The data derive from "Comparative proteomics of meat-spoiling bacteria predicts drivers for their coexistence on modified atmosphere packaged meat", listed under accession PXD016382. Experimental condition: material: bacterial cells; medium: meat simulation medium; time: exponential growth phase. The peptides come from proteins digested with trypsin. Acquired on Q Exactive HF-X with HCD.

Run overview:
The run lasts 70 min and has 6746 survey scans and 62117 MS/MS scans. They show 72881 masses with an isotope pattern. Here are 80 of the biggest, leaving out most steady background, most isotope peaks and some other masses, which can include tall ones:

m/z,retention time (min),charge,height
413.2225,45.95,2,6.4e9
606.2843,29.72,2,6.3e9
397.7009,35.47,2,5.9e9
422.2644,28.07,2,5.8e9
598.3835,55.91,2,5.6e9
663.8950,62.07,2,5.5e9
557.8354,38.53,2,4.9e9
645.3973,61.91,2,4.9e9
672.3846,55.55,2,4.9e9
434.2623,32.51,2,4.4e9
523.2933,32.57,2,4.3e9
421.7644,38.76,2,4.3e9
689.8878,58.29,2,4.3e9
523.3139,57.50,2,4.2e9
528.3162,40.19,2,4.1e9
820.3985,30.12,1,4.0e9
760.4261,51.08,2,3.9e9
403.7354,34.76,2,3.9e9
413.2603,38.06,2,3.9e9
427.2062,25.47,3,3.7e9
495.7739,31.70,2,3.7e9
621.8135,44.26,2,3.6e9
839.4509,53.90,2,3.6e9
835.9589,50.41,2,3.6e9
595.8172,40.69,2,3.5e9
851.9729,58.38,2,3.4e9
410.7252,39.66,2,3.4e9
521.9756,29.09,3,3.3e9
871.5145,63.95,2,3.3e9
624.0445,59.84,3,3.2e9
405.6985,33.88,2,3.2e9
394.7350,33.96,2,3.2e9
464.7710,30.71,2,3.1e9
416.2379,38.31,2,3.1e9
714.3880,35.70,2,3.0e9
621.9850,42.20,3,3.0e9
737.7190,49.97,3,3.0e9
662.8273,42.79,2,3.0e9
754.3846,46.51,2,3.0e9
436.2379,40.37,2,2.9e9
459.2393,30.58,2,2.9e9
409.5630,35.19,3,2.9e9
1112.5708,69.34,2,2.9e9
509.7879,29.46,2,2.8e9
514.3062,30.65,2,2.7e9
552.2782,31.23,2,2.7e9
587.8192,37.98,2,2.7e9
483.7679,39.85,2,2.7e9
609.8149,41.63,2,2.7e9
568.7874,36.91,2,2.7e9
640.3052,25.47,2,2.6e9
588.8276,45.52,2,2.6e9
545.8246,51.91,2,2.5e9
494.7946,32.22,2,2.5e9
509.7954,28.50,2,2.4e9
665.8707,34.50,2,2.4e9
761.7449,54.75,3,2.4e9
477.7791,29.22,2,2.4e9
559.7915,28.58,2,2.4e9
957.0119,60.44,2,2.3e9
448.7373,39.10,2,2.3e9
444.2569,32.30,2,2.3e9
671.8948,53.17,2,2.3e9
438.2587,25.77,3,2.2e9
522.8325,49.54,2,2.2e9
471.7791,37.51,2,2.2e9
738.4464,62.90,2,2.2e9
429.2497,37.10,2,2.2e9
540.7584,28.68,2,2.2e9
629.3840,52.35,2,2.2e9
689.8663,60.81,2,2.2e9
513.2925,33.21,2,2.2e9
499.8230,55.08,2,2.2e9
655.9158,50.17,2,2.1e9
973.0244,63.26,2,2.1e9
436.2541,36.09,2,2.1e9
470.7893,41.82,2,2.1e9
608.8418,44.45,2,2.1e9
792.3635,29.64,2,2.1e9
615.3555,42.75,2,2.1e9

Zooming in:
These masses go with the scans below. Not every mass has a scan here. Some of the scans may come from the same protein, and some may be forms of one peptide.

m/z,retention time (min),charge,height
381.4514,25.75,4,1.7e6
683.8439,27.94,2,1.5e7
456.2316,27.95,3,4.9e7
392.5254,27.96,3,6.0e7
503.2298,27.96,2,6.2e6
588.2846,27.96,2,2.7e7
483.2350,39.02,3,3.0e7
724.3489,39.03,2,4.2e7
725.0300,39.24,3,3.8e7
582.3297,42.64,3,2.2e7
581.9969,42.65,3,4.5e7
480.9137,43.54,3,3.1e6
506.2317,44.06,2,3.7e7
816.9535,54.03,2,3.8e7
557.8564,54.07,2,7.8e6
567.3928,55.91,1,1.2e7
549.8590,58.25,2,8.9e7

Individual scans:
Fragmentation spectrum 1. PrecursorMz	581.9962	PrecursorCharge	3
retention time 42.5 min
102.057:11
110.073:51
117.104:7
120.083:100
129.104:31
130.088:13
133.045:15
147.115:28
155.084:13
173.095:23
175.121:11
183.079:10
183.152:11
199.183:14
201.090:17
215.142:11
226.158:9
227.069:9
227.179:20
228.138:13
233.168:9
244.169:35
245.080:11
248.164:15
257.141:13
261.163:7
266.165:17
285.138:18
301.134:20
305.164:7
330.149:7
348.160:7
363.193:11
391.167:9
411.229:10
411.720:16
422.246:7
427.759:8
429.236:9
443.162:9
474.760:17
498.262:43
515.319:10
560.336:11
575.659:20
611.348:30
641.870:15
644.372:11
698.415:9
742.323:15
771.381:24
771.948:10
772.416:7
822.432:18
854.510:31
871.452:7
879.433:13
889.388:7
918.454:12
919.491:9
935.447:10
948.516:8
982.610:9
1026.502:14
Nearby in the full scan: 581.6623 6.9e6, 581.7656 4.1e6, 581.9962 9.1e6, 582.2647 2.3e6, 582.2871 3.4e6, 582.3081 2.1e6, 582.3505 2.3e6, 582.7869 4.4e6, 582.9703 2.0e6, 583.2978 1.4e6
Proposed sequence: EAFLYHKPIEGLTPK selected as M+1, confident
Source protein: DNA-binding response regulator (CKN69_01400, A0A2R7ZYJ2)
Fragment assignments: y1 147.115, y2 244.169, y6 644.372, y8 854.510, y8²⁺ 427.759, y9 982.610, y10²⁺ 560.336, y11²⁺ 641.870, y12²⁺ 698.415, y13²⁺ 771.948, b2 201.090, b3 348.160, y1-H2O 129.104, y1-NH3 130.088, y2-H2O 226.158, b2-H2O 183.079, b3-H2O 330.149, b7-H2O 871.452, a1 102.057, a2 173.095, parent-H2O³⁺ 575.659, internal LT 215.142, internal FL-CO 233.168, internal FL 261.163, internal HK 266.165, internal YH 301.134, internal PIEGLT 611.348, immonium H 110.073, immonium F 120.083

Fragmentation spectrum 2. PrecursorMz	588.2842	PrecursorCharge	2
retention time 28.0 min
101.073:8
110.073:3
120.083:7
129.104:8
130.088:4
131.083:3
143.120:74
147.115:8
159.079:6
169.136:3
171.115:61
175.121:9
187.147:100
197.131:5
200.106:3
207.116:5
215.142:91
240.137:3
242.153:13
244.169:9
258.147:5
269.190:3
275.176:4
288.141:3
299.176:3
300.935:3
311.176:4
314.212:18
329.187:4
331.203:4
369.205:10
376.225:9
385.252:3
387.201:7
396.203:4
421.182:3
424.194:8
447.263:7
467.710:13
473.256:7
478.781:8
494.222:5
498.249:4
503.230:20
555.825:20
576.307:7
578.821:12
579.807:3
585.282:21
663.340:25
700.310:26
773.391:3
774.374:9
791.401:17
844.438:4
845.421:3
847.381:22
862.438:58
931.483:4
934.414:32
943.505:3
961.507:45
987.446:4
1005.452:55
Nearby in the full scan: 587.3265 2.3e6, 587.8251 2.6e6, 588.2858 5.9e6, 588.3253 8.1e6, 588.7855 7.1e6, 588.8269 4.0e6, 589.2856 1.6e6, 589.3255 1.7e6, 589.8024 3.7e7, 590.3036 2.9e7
Proposed sequence: AVASFDSEGHR, confident
Source protein: Cysteine hydrolase (MX635_06345, A0AAW8RBX2)
Fragment assignments: y1 175.121, y3 369.205, y4 498.249, y5 585.282, y6 700.310, y7 847.381, y7²⁺ 424.194, y8 934.414, y8²⁺ 467.710, y9 1005.452, y9²⁺ 503.230, b2 171.115, b3 242.153, b4 329.187, y9-H2O 987.446, y9-H2O²⁺ 494.222, b4-H2O 311.176, a2 143.120, internal AS-CO 131.083, internal AS 159.079, internal VAS-H2O 240.137, internal VAS 258.147, immonium H 110.073, immonium F 120.083

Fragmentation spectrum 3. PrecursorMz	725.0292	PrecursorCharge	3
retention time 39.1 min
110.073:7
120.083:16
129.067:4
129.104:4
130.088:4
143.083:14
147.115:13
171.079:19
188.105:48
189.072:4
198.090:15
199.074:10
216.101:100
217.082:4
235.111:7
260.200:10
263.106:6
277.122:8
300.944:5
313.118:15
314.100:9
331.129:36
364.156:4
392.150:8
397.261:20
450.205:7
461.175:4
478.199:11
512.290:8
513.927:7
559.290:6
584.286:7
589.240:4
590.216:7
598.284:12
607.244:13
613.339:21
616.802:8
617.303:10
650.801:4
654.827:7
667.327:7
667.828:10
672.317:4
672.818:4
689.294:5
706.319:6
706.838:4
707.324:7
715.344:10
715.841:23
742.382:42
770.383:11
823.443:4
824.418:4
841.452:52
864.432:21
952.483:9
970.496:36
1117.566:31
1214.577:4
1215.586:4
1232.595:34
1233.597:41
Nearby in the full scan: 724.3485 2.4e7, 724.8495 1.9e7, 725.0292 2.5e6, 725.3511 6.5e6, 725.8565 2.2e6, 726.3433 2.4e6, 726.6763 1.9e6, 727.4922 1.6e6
Proposed sequence: EGVGSPAKNTDFEVETDHLK, confident
Source protein: DNA-binding response regulator (CKN69_01400, A0A2R7ZYJ2)
Fragment assignments: y1 147.115, y2 260.200, y3 397.261, y4 512.290, y5 613.339, y6 742.382, y7 841.452, y8 970.496, y9 1117.566, y9²⁺ 559.290, y10 1232.595, y10²⁺ 616.802, y11²⁺ 667.327, y1-H2O 129.104, y1-NH3 130.088, y7-H2O 823.443, y7-NH3 824.418, y8-H2O 952.483, y10-H2O 1214.577, y12-H2O²⁺ 715.344, y12-NH3²⁺ 715.841, internal NT-CO 188.105, internal NT-H2O 198.090, internal NT 216.101, internal DF-CO 235.111, internal DF 263.106, internal FE 277.122, internal NTD-H2O 313.118, internal NTD 331.129, internal TDF 364.156, internal DFE 392.150, internal NTDF 478.199, immonium H 110.073, immonium F 120.083, y10²⁺+i 617.303, y11²⁺+i 667.828, y10-H2O+i 1215.586, y10+i 1233.597

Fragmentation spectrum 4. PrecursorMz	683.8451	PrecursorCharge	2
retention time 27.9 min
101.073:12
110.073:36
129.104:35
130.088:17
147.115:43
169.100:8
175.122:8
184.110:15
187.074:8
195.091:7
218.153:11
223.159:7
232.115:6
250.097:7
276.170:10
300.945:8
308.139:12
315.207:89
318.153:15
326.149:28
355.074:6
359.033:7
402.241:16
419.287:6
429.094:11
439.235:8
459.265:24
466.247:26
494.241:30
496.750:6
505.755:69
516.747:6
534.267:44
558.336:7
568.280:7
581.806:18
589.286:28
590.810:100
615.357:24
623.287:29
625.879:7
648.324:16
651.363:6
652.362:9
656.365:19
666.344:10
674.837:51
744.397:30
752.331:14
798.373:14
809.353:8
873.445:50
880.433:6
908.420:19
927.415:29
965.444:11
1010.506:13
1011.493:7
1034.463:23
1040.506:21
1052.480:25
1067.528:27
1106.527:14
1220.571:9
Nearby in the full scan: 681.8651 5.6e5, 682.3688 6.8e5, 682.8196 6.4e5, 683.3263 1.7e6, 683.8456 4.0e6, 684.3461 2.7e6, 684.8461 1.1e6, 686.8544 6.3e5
Proposed sequence: ADLGHEEGVGSPAK, confident
Source protein: DNA-binding response regulator (CKN69_01400, A0A2R7ZYJ2)
Fragment assignments: y1 147.115, y2 218.153, y3 315.207, y4 402.241, y5 459.265, y6 558.336, y7 615.357, y8 744.397, y9 873.445, y10 1010.506, y10²⁺ 505.755, y11 1067.528, y11²⁺ 534.267, y12²⁺ 590.810, y13²⁺ 648.324, b2 187.074, b5 494.241, b6 623.287, b7 752.331, b8 809.353, b9 908.420, b10 965.444, b11 1052.480, b13 1220.571, y1-H2O 129.104, y1-NH3 130.088, y10-H2O²⁺ 496.750, y12-H2O²⁺ 581.806, b11-H2O 1034.463, a5 466.247, a9 880.433, parent-H2O²⁺ 674.837, internal PA 169.100, internal GH 195.091, immonium H 110.073

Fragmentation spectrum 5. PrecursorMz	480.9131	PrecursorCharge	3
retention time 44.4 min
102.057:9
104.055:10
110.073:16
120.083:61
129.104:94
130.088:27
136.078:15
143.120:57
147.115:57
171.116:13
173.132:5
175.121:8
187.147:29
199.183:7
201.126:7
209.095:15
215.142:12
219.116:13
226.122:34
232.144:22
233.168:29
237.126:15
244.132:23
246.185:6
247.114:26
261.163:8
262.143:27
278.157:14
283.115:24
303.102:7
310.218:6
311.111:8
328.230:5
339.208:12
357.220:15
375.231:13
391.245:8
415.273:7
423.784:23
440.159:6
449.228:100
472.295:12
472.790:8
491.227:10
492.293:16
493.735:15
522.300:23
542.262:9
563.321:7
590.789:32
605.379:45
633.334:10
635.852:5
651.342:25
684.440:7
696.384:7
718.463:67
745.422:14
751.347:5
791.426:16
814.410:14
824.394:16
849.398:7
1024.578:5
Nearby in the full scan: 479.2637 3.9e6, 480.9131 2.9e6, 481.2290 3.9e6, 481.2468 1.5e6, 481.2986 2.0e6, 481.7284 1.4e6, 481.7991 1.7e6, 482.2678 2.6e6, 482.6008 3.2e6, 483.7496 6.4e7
Proposed sequence: LFPPHNLMGSN(deam)GR, probable
Source protein: Cysteine hydrolase (MX635_06345, A0AAW8RBX2)
Fragment assignments: y1 175.121, y2 232.144, y5 491.227, y8 849.398, y9²⁺ 493.735, y10²⁺ 542.262, y11²⁺ 590.789, b2 261.163, y4-NH3²⁺ 209.095, a2 233.168, immonium M 104.055, immonium H 110.073, immonium F 120.083

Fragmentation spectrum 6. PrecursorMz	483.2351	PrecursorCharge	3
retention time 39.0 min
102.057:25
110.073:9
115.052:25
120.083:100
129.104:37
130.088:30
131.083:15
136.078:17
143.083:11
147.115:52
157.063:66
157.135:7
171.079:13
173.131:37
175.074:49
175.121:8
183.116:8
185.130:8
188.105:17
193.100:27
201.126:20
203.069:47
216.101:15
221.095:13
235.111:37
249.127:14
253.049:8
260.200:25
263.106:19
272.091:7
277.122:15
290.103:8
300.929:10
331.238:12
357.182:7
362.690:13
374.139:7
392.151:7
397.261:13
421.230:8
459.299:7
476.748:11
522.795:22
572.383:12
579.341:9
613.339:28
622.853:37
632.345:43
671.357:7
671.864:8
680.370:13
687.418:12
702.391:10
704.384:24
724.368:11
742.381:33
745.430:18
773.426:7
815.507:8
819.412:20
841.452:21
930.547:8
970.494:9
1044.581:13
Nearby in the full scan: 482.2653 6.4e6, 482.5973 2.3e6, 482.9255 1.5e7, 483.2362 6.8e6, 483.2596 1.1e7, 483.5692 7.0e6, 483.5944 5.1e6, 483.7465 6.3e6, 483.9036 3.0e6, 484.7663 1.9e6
Compared with scan 3, the neutral mass is about 725.38 Da lighter. Recurring here: scan 3's y1, y2, y3, y5, y6, y7 and y8.
Proposed sequence: NTDFEVETDHLK, confident
Source protein: DNA-binding response regulator (CKN69_01400, A0A2R7ZYJ2)
Fragment assignments: y1 147.115, y2 260.200, y3 397.261, y5 613.339, y6 742.381, y7 841.452, y7²⁺ 421.230, y8 970.494, b2 216.101, y1-H2O 129.104, y1-NH3 130.088, y6-H2O 724.368, y6-H2O²⁺ 362.690, y8-H2O²⁺ 476.748, a2 188.105, internal DFE-H2O 374.139, internal DFE 392.151, immonium E 102.057, immonium H 110.073, immonium F 120.083
Probable co-eluting peptide: SDSLNDKDLQALK/3 at m/z 482.93, with b2 203.069, b3 290.103, y3 331.238, y4 459.299, y5 572.383, y7 815.507, y9 1044.581

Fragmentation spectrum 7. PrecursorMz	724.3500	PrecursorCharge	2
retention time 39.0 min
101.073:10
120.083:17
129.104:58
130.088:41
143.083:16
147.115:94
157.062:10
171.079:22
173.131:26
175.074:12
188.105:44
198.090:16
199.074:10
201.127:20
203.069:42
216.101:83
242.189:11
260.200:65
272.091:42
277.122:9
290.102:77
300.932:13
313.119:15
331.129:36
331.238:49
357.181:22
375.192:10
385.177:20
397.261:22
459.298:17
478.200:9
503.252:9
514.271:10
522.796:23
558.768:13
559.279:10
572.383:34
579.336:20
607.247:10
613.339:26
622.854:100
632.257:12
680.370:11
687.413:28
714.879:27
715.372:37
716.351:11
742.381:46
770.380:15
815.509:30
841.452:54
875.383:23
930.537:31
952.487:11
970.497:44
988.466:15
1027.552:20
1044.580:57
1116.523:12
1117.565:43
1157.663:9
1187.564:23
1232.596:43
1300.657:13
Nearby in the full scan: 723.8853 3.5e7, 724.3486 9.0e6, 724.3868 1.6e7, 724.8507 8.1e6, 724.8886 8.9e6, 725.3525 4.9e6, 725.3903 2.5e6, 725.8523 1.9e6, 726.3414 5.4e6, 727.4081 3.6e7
The same neutral mass as scan 6, at another charge and at about the same time. Shared peaks include scan 6's b2, y1, y2, y3, y5, y6, y7 and y8.
Proposed sequence: NTDFEVETDHLK, confident
Source protein: DNA-binding response regulator (CKN69_01400, A0A2R7ZYJ2)
Fragment assignments: y1 147.115, y2 260.200, y3 397.261, y5 613.339, y6 742.381, y7 841.452, y8 970.497, y9 1117.565, y10 1232.596, b2 216.101, b3 331.129, b4 478.200, b5 607.247, y1-H2O 129.104, y1-NH3 130.088, y2-H2O 242.189, y8-H2O 952.487, b2-H2O 198.090, b2-NH3 199.074, b3-H2O 313.119, a2 188.105, internal FE 277.122, immonium F 120.083

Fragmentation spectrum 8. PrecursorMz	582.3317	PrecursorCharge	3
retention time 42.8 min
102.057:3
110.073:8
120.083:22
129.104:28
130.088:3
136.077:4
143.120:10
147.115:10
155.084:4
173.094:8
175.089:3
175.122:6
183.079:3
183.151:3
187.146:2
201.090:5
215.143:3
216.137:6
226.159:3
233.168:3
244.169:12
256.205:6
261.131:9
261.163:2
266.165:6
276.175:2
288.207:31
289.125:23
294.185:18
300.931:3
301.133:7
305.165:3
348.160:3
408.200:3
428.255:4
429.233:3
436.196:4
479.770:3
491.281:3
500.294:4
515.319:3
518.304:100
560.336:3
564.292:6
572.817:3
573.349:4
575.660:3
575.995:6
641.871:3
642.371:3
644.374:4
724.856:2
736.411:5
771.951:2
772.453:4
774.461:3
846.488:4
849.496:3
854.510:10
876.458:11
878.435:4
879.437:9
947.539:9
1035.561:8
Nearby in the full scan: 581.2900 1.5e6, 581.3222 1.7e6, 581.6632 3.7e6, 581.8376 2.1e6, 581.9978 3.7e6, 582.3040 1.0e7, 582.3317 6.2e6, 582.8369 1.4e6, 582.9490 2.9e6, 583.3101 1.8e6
Proposed sequence: EAFLYHKPIEGLTPK selected as M+2, confident
Source protein: DNA-binding response regulator (CKN69_01400, A0A2R7ZYJ2)
Fragment assignments: y1 147.115, y2 244.169, y6 644.374, y8 854.510, y10²⁺ 560.336, y11²⁺ 641.871, y13²⁺ 771.951, b2 201.090, b3 348.160, y1-H2O 129.104, y1-NH3 130.088, y2-H2O 226.159, b2-H2O 183.079, a1 102.057, a2 173.094, parent-H2O³⁺ 575.660, internal YHK 429.233, immonium H 110.073, immonium F 120.083, immonium Y 136.077, parent-H2O³⁺+i 575.995, y11²⁺+i 642.371, y13²⁺+i 772.453

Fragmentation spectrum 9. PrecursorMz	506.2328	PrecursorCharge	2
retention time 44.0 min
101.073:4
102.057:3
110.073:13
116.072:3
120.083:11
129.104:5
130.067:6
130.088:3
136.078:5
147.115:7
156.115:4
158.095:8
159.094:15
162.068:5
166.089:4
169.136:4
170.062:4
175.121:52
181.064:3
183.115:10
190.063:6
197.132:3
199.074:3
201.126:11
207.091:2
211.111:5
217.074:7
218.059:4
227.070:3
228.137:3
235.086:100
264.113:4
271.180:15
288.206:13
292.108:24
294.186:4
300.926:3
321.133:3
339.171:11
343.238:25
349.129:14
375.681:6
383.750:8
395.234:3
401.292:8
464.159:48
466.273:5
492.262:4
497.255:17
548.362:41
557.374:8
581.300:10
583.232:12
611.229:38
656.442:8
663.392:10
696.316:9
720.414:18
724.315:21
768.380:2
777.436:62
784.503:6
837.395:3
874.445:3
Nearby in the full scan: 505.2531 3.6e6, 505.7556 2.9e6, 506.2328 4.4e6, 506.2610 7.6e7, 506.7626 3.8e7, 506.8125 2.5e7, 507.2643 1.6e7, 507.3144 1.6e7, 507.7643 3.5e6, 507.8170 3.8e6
Proposed sequence: EDWDATFK, probable
Source protein: DNA-binding response regulator (CKN69_01400, A0A2R7ZYJ2)
Fragment assignments: y1 147.115, y2 294.186, y3 395.234, y4 466.273, y5 581.300, y1-H2O 129.104, y1-NH3 130.088, y6-NH3²⁺ 375.681, b2-H2O 227.070, a1 102.057, immonium F 120.083, immonium W 159.094
Probable co-eluting peptide: EVQVTIPVK/2 at m/z 506.81, with y3 343.238, y5 557.374, y6 656.442, y7 784.503

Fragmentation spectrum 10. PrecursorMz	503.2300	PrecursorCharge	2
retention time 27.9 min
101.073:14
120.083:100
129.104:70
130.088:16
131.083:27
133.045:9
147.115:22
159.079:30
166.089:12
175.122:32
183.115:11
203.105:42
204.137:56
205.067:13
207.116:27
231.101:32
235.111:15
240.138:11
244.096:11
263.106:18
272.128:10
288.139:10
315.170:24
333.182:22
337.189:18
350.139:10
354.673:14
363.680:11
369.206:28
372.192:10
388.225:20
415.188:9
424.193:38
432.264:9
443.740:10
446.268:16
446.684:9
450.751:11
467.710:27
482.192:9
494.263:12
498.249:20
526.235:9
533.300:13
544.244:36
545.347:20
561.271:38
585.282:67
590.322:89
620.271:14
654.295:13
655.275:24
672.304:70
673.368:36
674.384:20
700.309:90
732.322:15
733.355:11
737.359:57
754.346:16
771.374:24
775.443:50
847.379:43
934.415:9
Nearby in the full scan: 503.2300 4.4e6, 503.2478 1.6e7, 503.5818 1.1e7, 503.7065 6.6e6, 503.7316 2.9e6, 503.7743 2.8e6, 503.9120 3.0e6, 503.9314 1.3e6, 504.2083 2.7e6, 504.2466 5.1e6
Compared with scan 2, the neutral mass is about 170.11 Da lighter. The two peak together, so the shorter may have broken off the longer in the ion source. Recurring here: scan 2's y3, y4, y5, y6, y7, y7²⁺, y8 and y8²⁺. Shifted by that mass: that scan's b4 to 159.079 (b2 here).
Proposed sequence: ASFDSEGHR, confident
Source protein: Cysteine hydrolase (MX635_06345, A0AAW8RBX2)
Fragment assignments: y1 175.122, y3 369.206, y4 498.249, y5 585.282, y6 700.309, y7 847.379, y7²⁺ 424.193, y8 934.415, y8²⁺ 467.710, b2 159.079, y7-H2O²⁺ 415.188, b3-H2O 288.139, a2 131.083, internal SFD 350.139, immonium F 120.083

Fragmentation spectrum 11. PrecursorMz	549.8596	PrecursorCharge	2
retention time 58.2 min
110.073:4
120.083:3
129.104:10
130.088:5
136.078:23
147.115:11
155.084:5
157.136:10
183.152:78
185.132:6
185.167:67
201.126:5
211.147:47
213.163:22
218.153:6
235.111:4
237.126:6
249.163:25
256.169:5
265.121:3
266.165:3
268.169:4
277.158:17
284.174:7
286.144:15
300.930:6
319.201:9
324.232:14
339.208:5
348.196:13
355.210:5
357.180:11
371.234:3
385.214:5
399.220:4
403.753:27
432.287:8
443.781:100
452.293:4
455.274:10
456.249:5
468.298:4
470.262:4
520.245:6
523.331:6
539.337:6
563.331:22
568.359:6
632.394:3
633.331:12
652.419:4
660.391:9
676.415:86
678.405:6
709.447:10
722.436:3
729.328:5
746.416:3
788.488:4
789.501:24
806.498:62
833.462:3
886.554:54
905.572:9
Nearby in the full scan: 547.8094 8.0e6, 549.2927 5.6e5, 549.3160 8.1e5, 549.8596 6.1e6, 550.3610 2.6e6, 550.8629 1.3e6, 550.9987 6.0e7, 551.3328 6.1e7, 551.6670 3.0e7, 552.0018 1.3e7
Proposed sequence: IVPIIMLTAK, confident
Source protein: DNA-binding response regulator (CKN69_01400, A0A2R7ZYJ2)
Fragment assignments: y1 147.115, y2 218.153, y3 319.201, y4 432.287, y5 563.331, y6 676.415, y7 789.501, y8 886.554, y8²⁺ 443.781, b2 213.163, y1-H2O 129.104, y1-NH3 130.088, y2-NH3 201.126, a2 185.167, internal PI-CO 183.152, internal PI 211.147, internal PII 324.232, internal PIIM 455.274, internal PIIML 568.359

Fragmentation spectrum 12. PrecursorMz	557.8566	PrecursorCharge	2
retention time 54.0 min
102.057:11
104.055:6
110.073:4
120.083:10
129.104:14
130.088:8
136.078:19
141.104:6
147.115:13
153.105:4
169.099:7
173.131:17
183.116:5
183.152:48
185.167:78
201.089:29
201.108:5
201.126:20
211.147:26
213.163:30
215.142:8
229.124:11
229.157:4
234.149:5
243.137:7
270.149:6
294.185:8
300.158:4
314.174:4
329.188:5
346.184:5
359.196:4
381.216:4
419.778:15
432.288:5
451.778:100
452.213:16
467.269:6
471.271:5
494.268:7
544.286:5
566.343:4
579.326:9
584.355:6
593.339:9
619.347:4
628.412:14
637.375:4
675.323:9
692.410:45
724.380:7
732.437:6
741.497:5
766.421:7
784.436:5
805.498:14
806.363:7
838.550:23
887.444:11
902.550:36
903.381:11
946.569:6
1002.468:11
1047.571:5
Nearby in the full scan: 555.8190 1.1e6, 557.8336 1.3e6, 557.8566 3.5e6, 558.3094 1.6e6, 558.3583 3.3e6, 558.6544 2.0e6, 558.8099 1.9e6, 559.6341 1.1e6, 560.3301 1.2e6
Against scan 11, the neutral mass is about 15.99 Da heavier. The peaks in common include scan 11's b2, y1 and y4. Shifted by that mass, divided by the ion's charge: that scan's y5 to 579.326, y6 to 692.410, y7 to 805.498, y8 to 902.550, y8²⁺ to 451.778.
Proposed sequence: IVPIIM(ox)LTAK, confident
Source protein: DNA-binding response regulator (CKN69_01400, A0A2R7ZYJ2)
Fragment assignments: y1 147.115, y4 432.288, y5 579.326, y6 692.410, y7 805.498, y8 902.550, y8²⁺ 451.778, b2 213.163, y1-H2O 129.104, y1-NH3 130.088, y2-NH3 201.126, y6-CH4SO 628.412, y7-CH4SO 741.497, y8-CH4SO 838.550, y8-CH4SO²⁺ 419.778, a2 185.167, internal PI-CO 183.152, internal PI 211.147, internal LT 215.142, internal PIIM(ox) 471.271, internal PIIM(ox)L 584.355, immonium M 104.055
Probable co-eluting peptide: VIPMMYFSK/2 at m/z 558.29, with y2 234.149, y3 381.216, y4 544.286, y5 675.323, y6 806.363

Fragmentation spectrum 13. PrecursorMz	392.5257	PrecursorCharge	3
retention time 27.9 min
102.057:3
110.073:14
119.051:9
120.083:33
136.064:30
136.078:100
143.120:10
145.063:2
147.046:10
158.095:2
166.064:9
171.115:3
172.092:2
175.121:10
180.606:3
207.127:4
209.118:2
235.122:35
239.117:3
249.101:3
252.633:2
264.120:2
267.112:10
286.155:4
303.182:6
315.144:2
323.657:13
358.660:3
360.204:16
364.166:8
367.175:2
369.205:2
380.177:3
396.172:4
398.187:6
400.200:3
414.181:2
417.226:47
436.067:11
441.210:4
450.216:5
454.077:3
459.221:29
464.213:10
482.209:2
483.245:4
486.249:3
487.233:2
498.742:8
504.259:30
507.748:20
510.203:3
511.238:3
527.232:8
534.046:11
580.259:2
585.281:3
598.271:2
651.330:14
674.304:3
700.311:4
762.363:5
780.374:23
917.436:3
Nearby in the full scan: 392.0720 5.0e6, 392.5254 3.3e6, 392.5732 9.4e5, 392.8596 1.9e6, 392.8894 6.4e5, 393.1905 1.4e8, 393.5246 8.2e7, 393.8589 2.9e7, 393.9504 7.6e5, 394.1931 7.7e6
Same neutral mass as scan 2, in a different charge state and at about the same time. The peaks in common include that scan's b2, y1, y3, y5 and y6.
Proposed sequence: AVASFDSEGHR, probable
Source protein: Cysteine hydrolase (MX635_06345, A0AAW8RBX2)
Fragment assignments: y1 175.121, y3 369.205, y5 585.281, y6 700.311, b2 171.115, y1-NH3 158.095, a2 143.120, immonium E 102.057, immonium H 110.073, immonium F 120.083
Probable co-eluting peptide: YPHEFSGGQR/3 at m/z 393.19, with y2 303.182, y3 360.204, b3 398.187, y4 417.226, y5 504.259, b4 527.232, y6 651.330, b5 674.304, y7 780.374, y8 917.436

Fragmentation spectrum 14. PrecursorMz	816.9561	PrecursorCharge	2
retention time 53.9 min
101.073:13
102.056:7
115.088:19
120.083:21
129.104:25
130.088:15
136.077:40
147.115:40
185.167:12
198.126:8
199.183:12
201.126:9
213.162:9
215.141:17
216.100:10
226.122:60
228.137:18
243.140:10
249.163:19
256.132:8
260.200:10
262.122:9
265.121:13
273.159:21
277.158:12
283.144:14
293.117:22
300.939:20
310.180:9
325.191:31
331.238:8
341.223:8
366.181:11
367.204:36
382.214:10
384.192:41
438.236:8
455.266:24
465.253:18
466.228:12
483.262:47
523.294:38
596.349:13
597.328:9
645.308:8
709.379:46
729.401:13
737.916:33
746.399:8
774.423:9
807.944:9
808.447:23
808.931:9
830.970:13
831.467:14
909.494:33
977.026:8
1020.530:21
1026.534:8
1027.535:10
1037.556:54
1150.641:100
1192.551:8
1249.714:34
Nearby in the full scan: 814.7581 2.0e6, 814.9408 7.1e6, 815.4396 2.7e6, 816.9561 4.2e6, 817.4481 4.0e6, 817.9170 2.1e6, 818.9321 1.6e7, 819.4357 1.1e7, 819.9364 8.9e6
Proposed sequence: TGPQVIQTVWGVGYK, confident
Source protein: DNA-binding response regulator (CKN69_01400, A0A2R7ZYJ2)
Fragment assignments: y1 147.115, y2 310.180, y3 367.204, y5 523.294, y6 709.379, y7 808.447, y8 909.494, y9 1037.556, y10 1150.641, y11 1249.714, y13²⁺ 737.916, b3 256.132, b4 384.192, b5 483.262, b6 596.349, y1-H2O 129.104, y1-NH3 130.088, y9-NH3 1020.530, y13-NH3²⁺ 729.401, b4-H2O 366.181, b5-H2O 465.253, a3 228.137, a5 455.266, parent-H2O²⁺ 807.944, internal VI-CO 185.167, internal PQ-CO 198.126, internal TV 201.126, internal VI 213.162, internal PQ 226.122, internal GPQ 283.144, internal PQV 325.191, internal QVI 341.223, internal GPQV 382.214, immonium Q 101.073, immonium Y 136.077

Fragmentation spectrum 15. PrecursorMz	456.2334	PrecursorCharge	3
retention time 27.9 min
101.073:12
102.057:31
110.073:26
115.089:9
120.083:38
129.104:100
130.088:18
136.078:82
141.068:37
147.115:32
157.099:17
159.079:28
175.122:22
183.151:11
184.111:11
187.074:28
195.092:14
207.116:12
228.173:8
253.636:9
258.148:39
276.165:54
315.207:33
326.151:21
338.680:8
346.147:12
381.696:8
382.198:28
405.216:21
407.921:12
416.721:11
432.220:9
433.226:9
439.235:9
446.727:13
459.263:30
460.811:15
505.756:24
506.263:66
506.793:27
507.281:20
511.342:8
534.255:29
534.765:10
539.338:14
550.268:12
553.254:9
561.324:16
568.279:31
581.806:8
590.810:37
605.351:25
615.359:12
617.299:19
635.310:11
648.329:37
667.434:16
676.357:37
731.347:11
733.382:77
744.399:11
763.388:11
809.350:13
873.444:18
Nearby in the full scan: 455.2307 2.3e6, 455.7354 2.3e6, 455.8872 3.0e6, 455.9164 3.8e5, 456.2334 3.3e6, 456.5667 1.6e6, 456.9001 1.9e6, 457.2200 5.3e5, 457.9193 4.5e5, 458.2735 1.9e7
Same neutral mass as scan 4, at another charge and at about the same time. Shared peaks include scan 4's y3, y5, y7, y8, y9, y10²⁺, y12²⁺ and y13²⁺.
Proposed sequence: ADLGHEEGVGSPAK, confident
Source protein: DNA-binding response regulator (CKN69_01400, A0A2R7ZYJ2)
Fragment assignments: y1 147.115, y3 315.207, y5 459.263, y7 615.359, y8 744.399, y9 873.444, y10²⁺ 505.756, y12²⁺ 590.810, y13²⁺ 648.329, b2 187.074, b8 809.350, y1-H2O 129.104, y1-NH3 130.088, y12-H2O²⁺ 581.806, a2 159.079, immonium E 102.057, immonium H 110.073

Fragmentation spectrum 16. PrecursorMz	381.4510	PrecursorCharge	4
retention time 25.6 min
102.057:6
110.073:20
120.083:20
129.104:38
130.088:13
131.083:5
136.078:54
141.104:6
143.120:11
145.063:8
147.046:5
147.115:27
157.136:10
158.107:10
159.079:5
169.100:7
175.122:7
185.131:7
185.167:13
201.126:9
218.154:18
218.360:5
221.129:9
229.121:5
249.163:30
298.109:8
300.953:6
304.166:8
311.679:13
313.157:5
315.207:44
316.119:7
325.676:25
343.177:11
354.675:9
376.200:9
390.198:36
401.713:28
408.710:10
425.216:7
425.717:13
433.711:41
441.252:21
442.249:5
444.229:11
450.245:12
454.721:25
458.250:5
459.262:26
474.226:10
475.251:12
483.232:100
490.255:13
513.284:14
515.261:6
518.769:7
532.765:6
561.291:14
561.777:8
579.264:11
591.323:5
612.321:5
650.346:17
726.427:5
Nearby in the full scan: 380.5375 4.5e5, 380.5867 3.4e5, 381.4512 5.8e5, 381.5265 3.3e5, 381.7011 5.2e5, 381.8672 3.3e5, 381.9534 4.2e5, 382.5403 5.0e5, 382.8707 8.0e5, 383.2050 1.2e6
Against scan 15, the neutral mass is about 156.10 Da heavier. The peaks in common include scan 15's y1, y3 and y5. Shifted by that mass: scan 15's b2 to 343.177 (b3 here).
Proposed sequence: RADLGHEEGVGSPAK, confident
Source protein: DNA-binding response regulator (CKN69_01400, A0A2R7ZYJ2)
Fragment assignments: y1 147.115, y2 218.154, y3 315.207, y3²⁺ 158.107, y5 459.262, b3 343.177, b5 513.284, b6 650.346, b6²⁺ 325.676, b7²⁺ 390.198, b8²⁺ 454.721, b9²⁺ 483.232, b10²⁺ 532.765, y1-H2O 129.104, y1-NH3 130.088, y2-NH3 201.126, y5-H2O 441.252, y5-H2O²⁺ 221.129, b9-H2O²⁺ 474.226, internal PA-CO 141.104, internal GS 145.063, internal PA 169.100, internal DL 229.121, internal EEG-H2O 298.109, internal GSPA 313.157, internal EEG 316.119, immonium E 102.057, immonium H 110.073

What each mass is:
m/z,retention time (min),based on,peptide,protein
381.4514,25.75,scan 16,RADLGHEEGVGSPAK,DNA-binding response regulator (A0A2R7ZYJ2)
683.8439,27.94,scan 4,ADLGHEEGVGSPAK,DNA-binding response regulator (A0A2R7ZYJ2)
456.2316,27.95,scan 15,ADLGHEEGVGSPAK,DNA-binding response regulator (A0A2R7ZYJ2)
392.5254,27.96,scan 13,AVASFDSEGHR,Cysteine hydrolase (A0AAW8RBX2)
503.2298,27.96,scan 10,ASFDSEGHR,Cysteine hydrolase (A0AAW8RBX2)
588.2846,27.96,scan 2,AVASFDSEGHR,Cysteine hydrolase (A0AAW8RBX2)
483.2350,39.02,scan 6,NTDFEVETDHLK,DNA-binding response regulator (A0A2R7ZYJ2)
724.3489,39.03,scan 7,NTDFEVETDHLK,DNA-binding response regulator (A0A2R7ZYJ2)
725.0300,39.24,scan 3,EGVGSPAKNTDFEVETDHLK,DNA-binding response regulator (A0A2R7ZYJ2)
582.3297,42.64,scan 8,EAFLYHKPIEGLTPK selected as M+2,DNA-binding response regulator (A0A2R7ZYJ2)
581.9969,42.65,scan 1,EAFLYHKPIEGLTPK selected as M+1,DNA-binding response regulator (A0A2R7ZYJ2)
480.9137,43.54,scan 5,LFPPHNLMGSN(deam)GR,Cysteine hydrolase (A0AAW8RBX2)
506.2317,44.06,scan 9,EDWDATFK,DNA-binding response regulator (A0A2R7ZYJ2)
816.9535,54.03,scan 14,TGPQVIQTVWGVGYK,DNA-binding response regulator (A0A2R7ZYJ2)
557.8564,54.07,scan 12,IVPIIM(ox)LTAK,DNA-binding response regulator (A0A2R7ZYJ2)
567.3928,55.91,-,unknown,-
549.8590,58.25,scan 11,IVPIIMLTAK,DNA-binding response regulator (A0A2R7ZYJ2)

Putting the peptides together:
- Scans 1, 3, 4, 6, 7, 8, 9, 11, 12, 14, 15 and 16: 8 peptides of DNA-binding response regulator (CKN69_01400, A0A2R7ZYJ2). These scans cover residues 23-30, 74-83, 120-146, 153-167 and 218-232 of its 239 residues.
- Scans 2, 5, 10 and 13: 3 peptides of Cysteine hydrolase (MX635_06345, A0AAW8RBX2). These scans cover residues 66-78 and 156-166 of its 181 residues.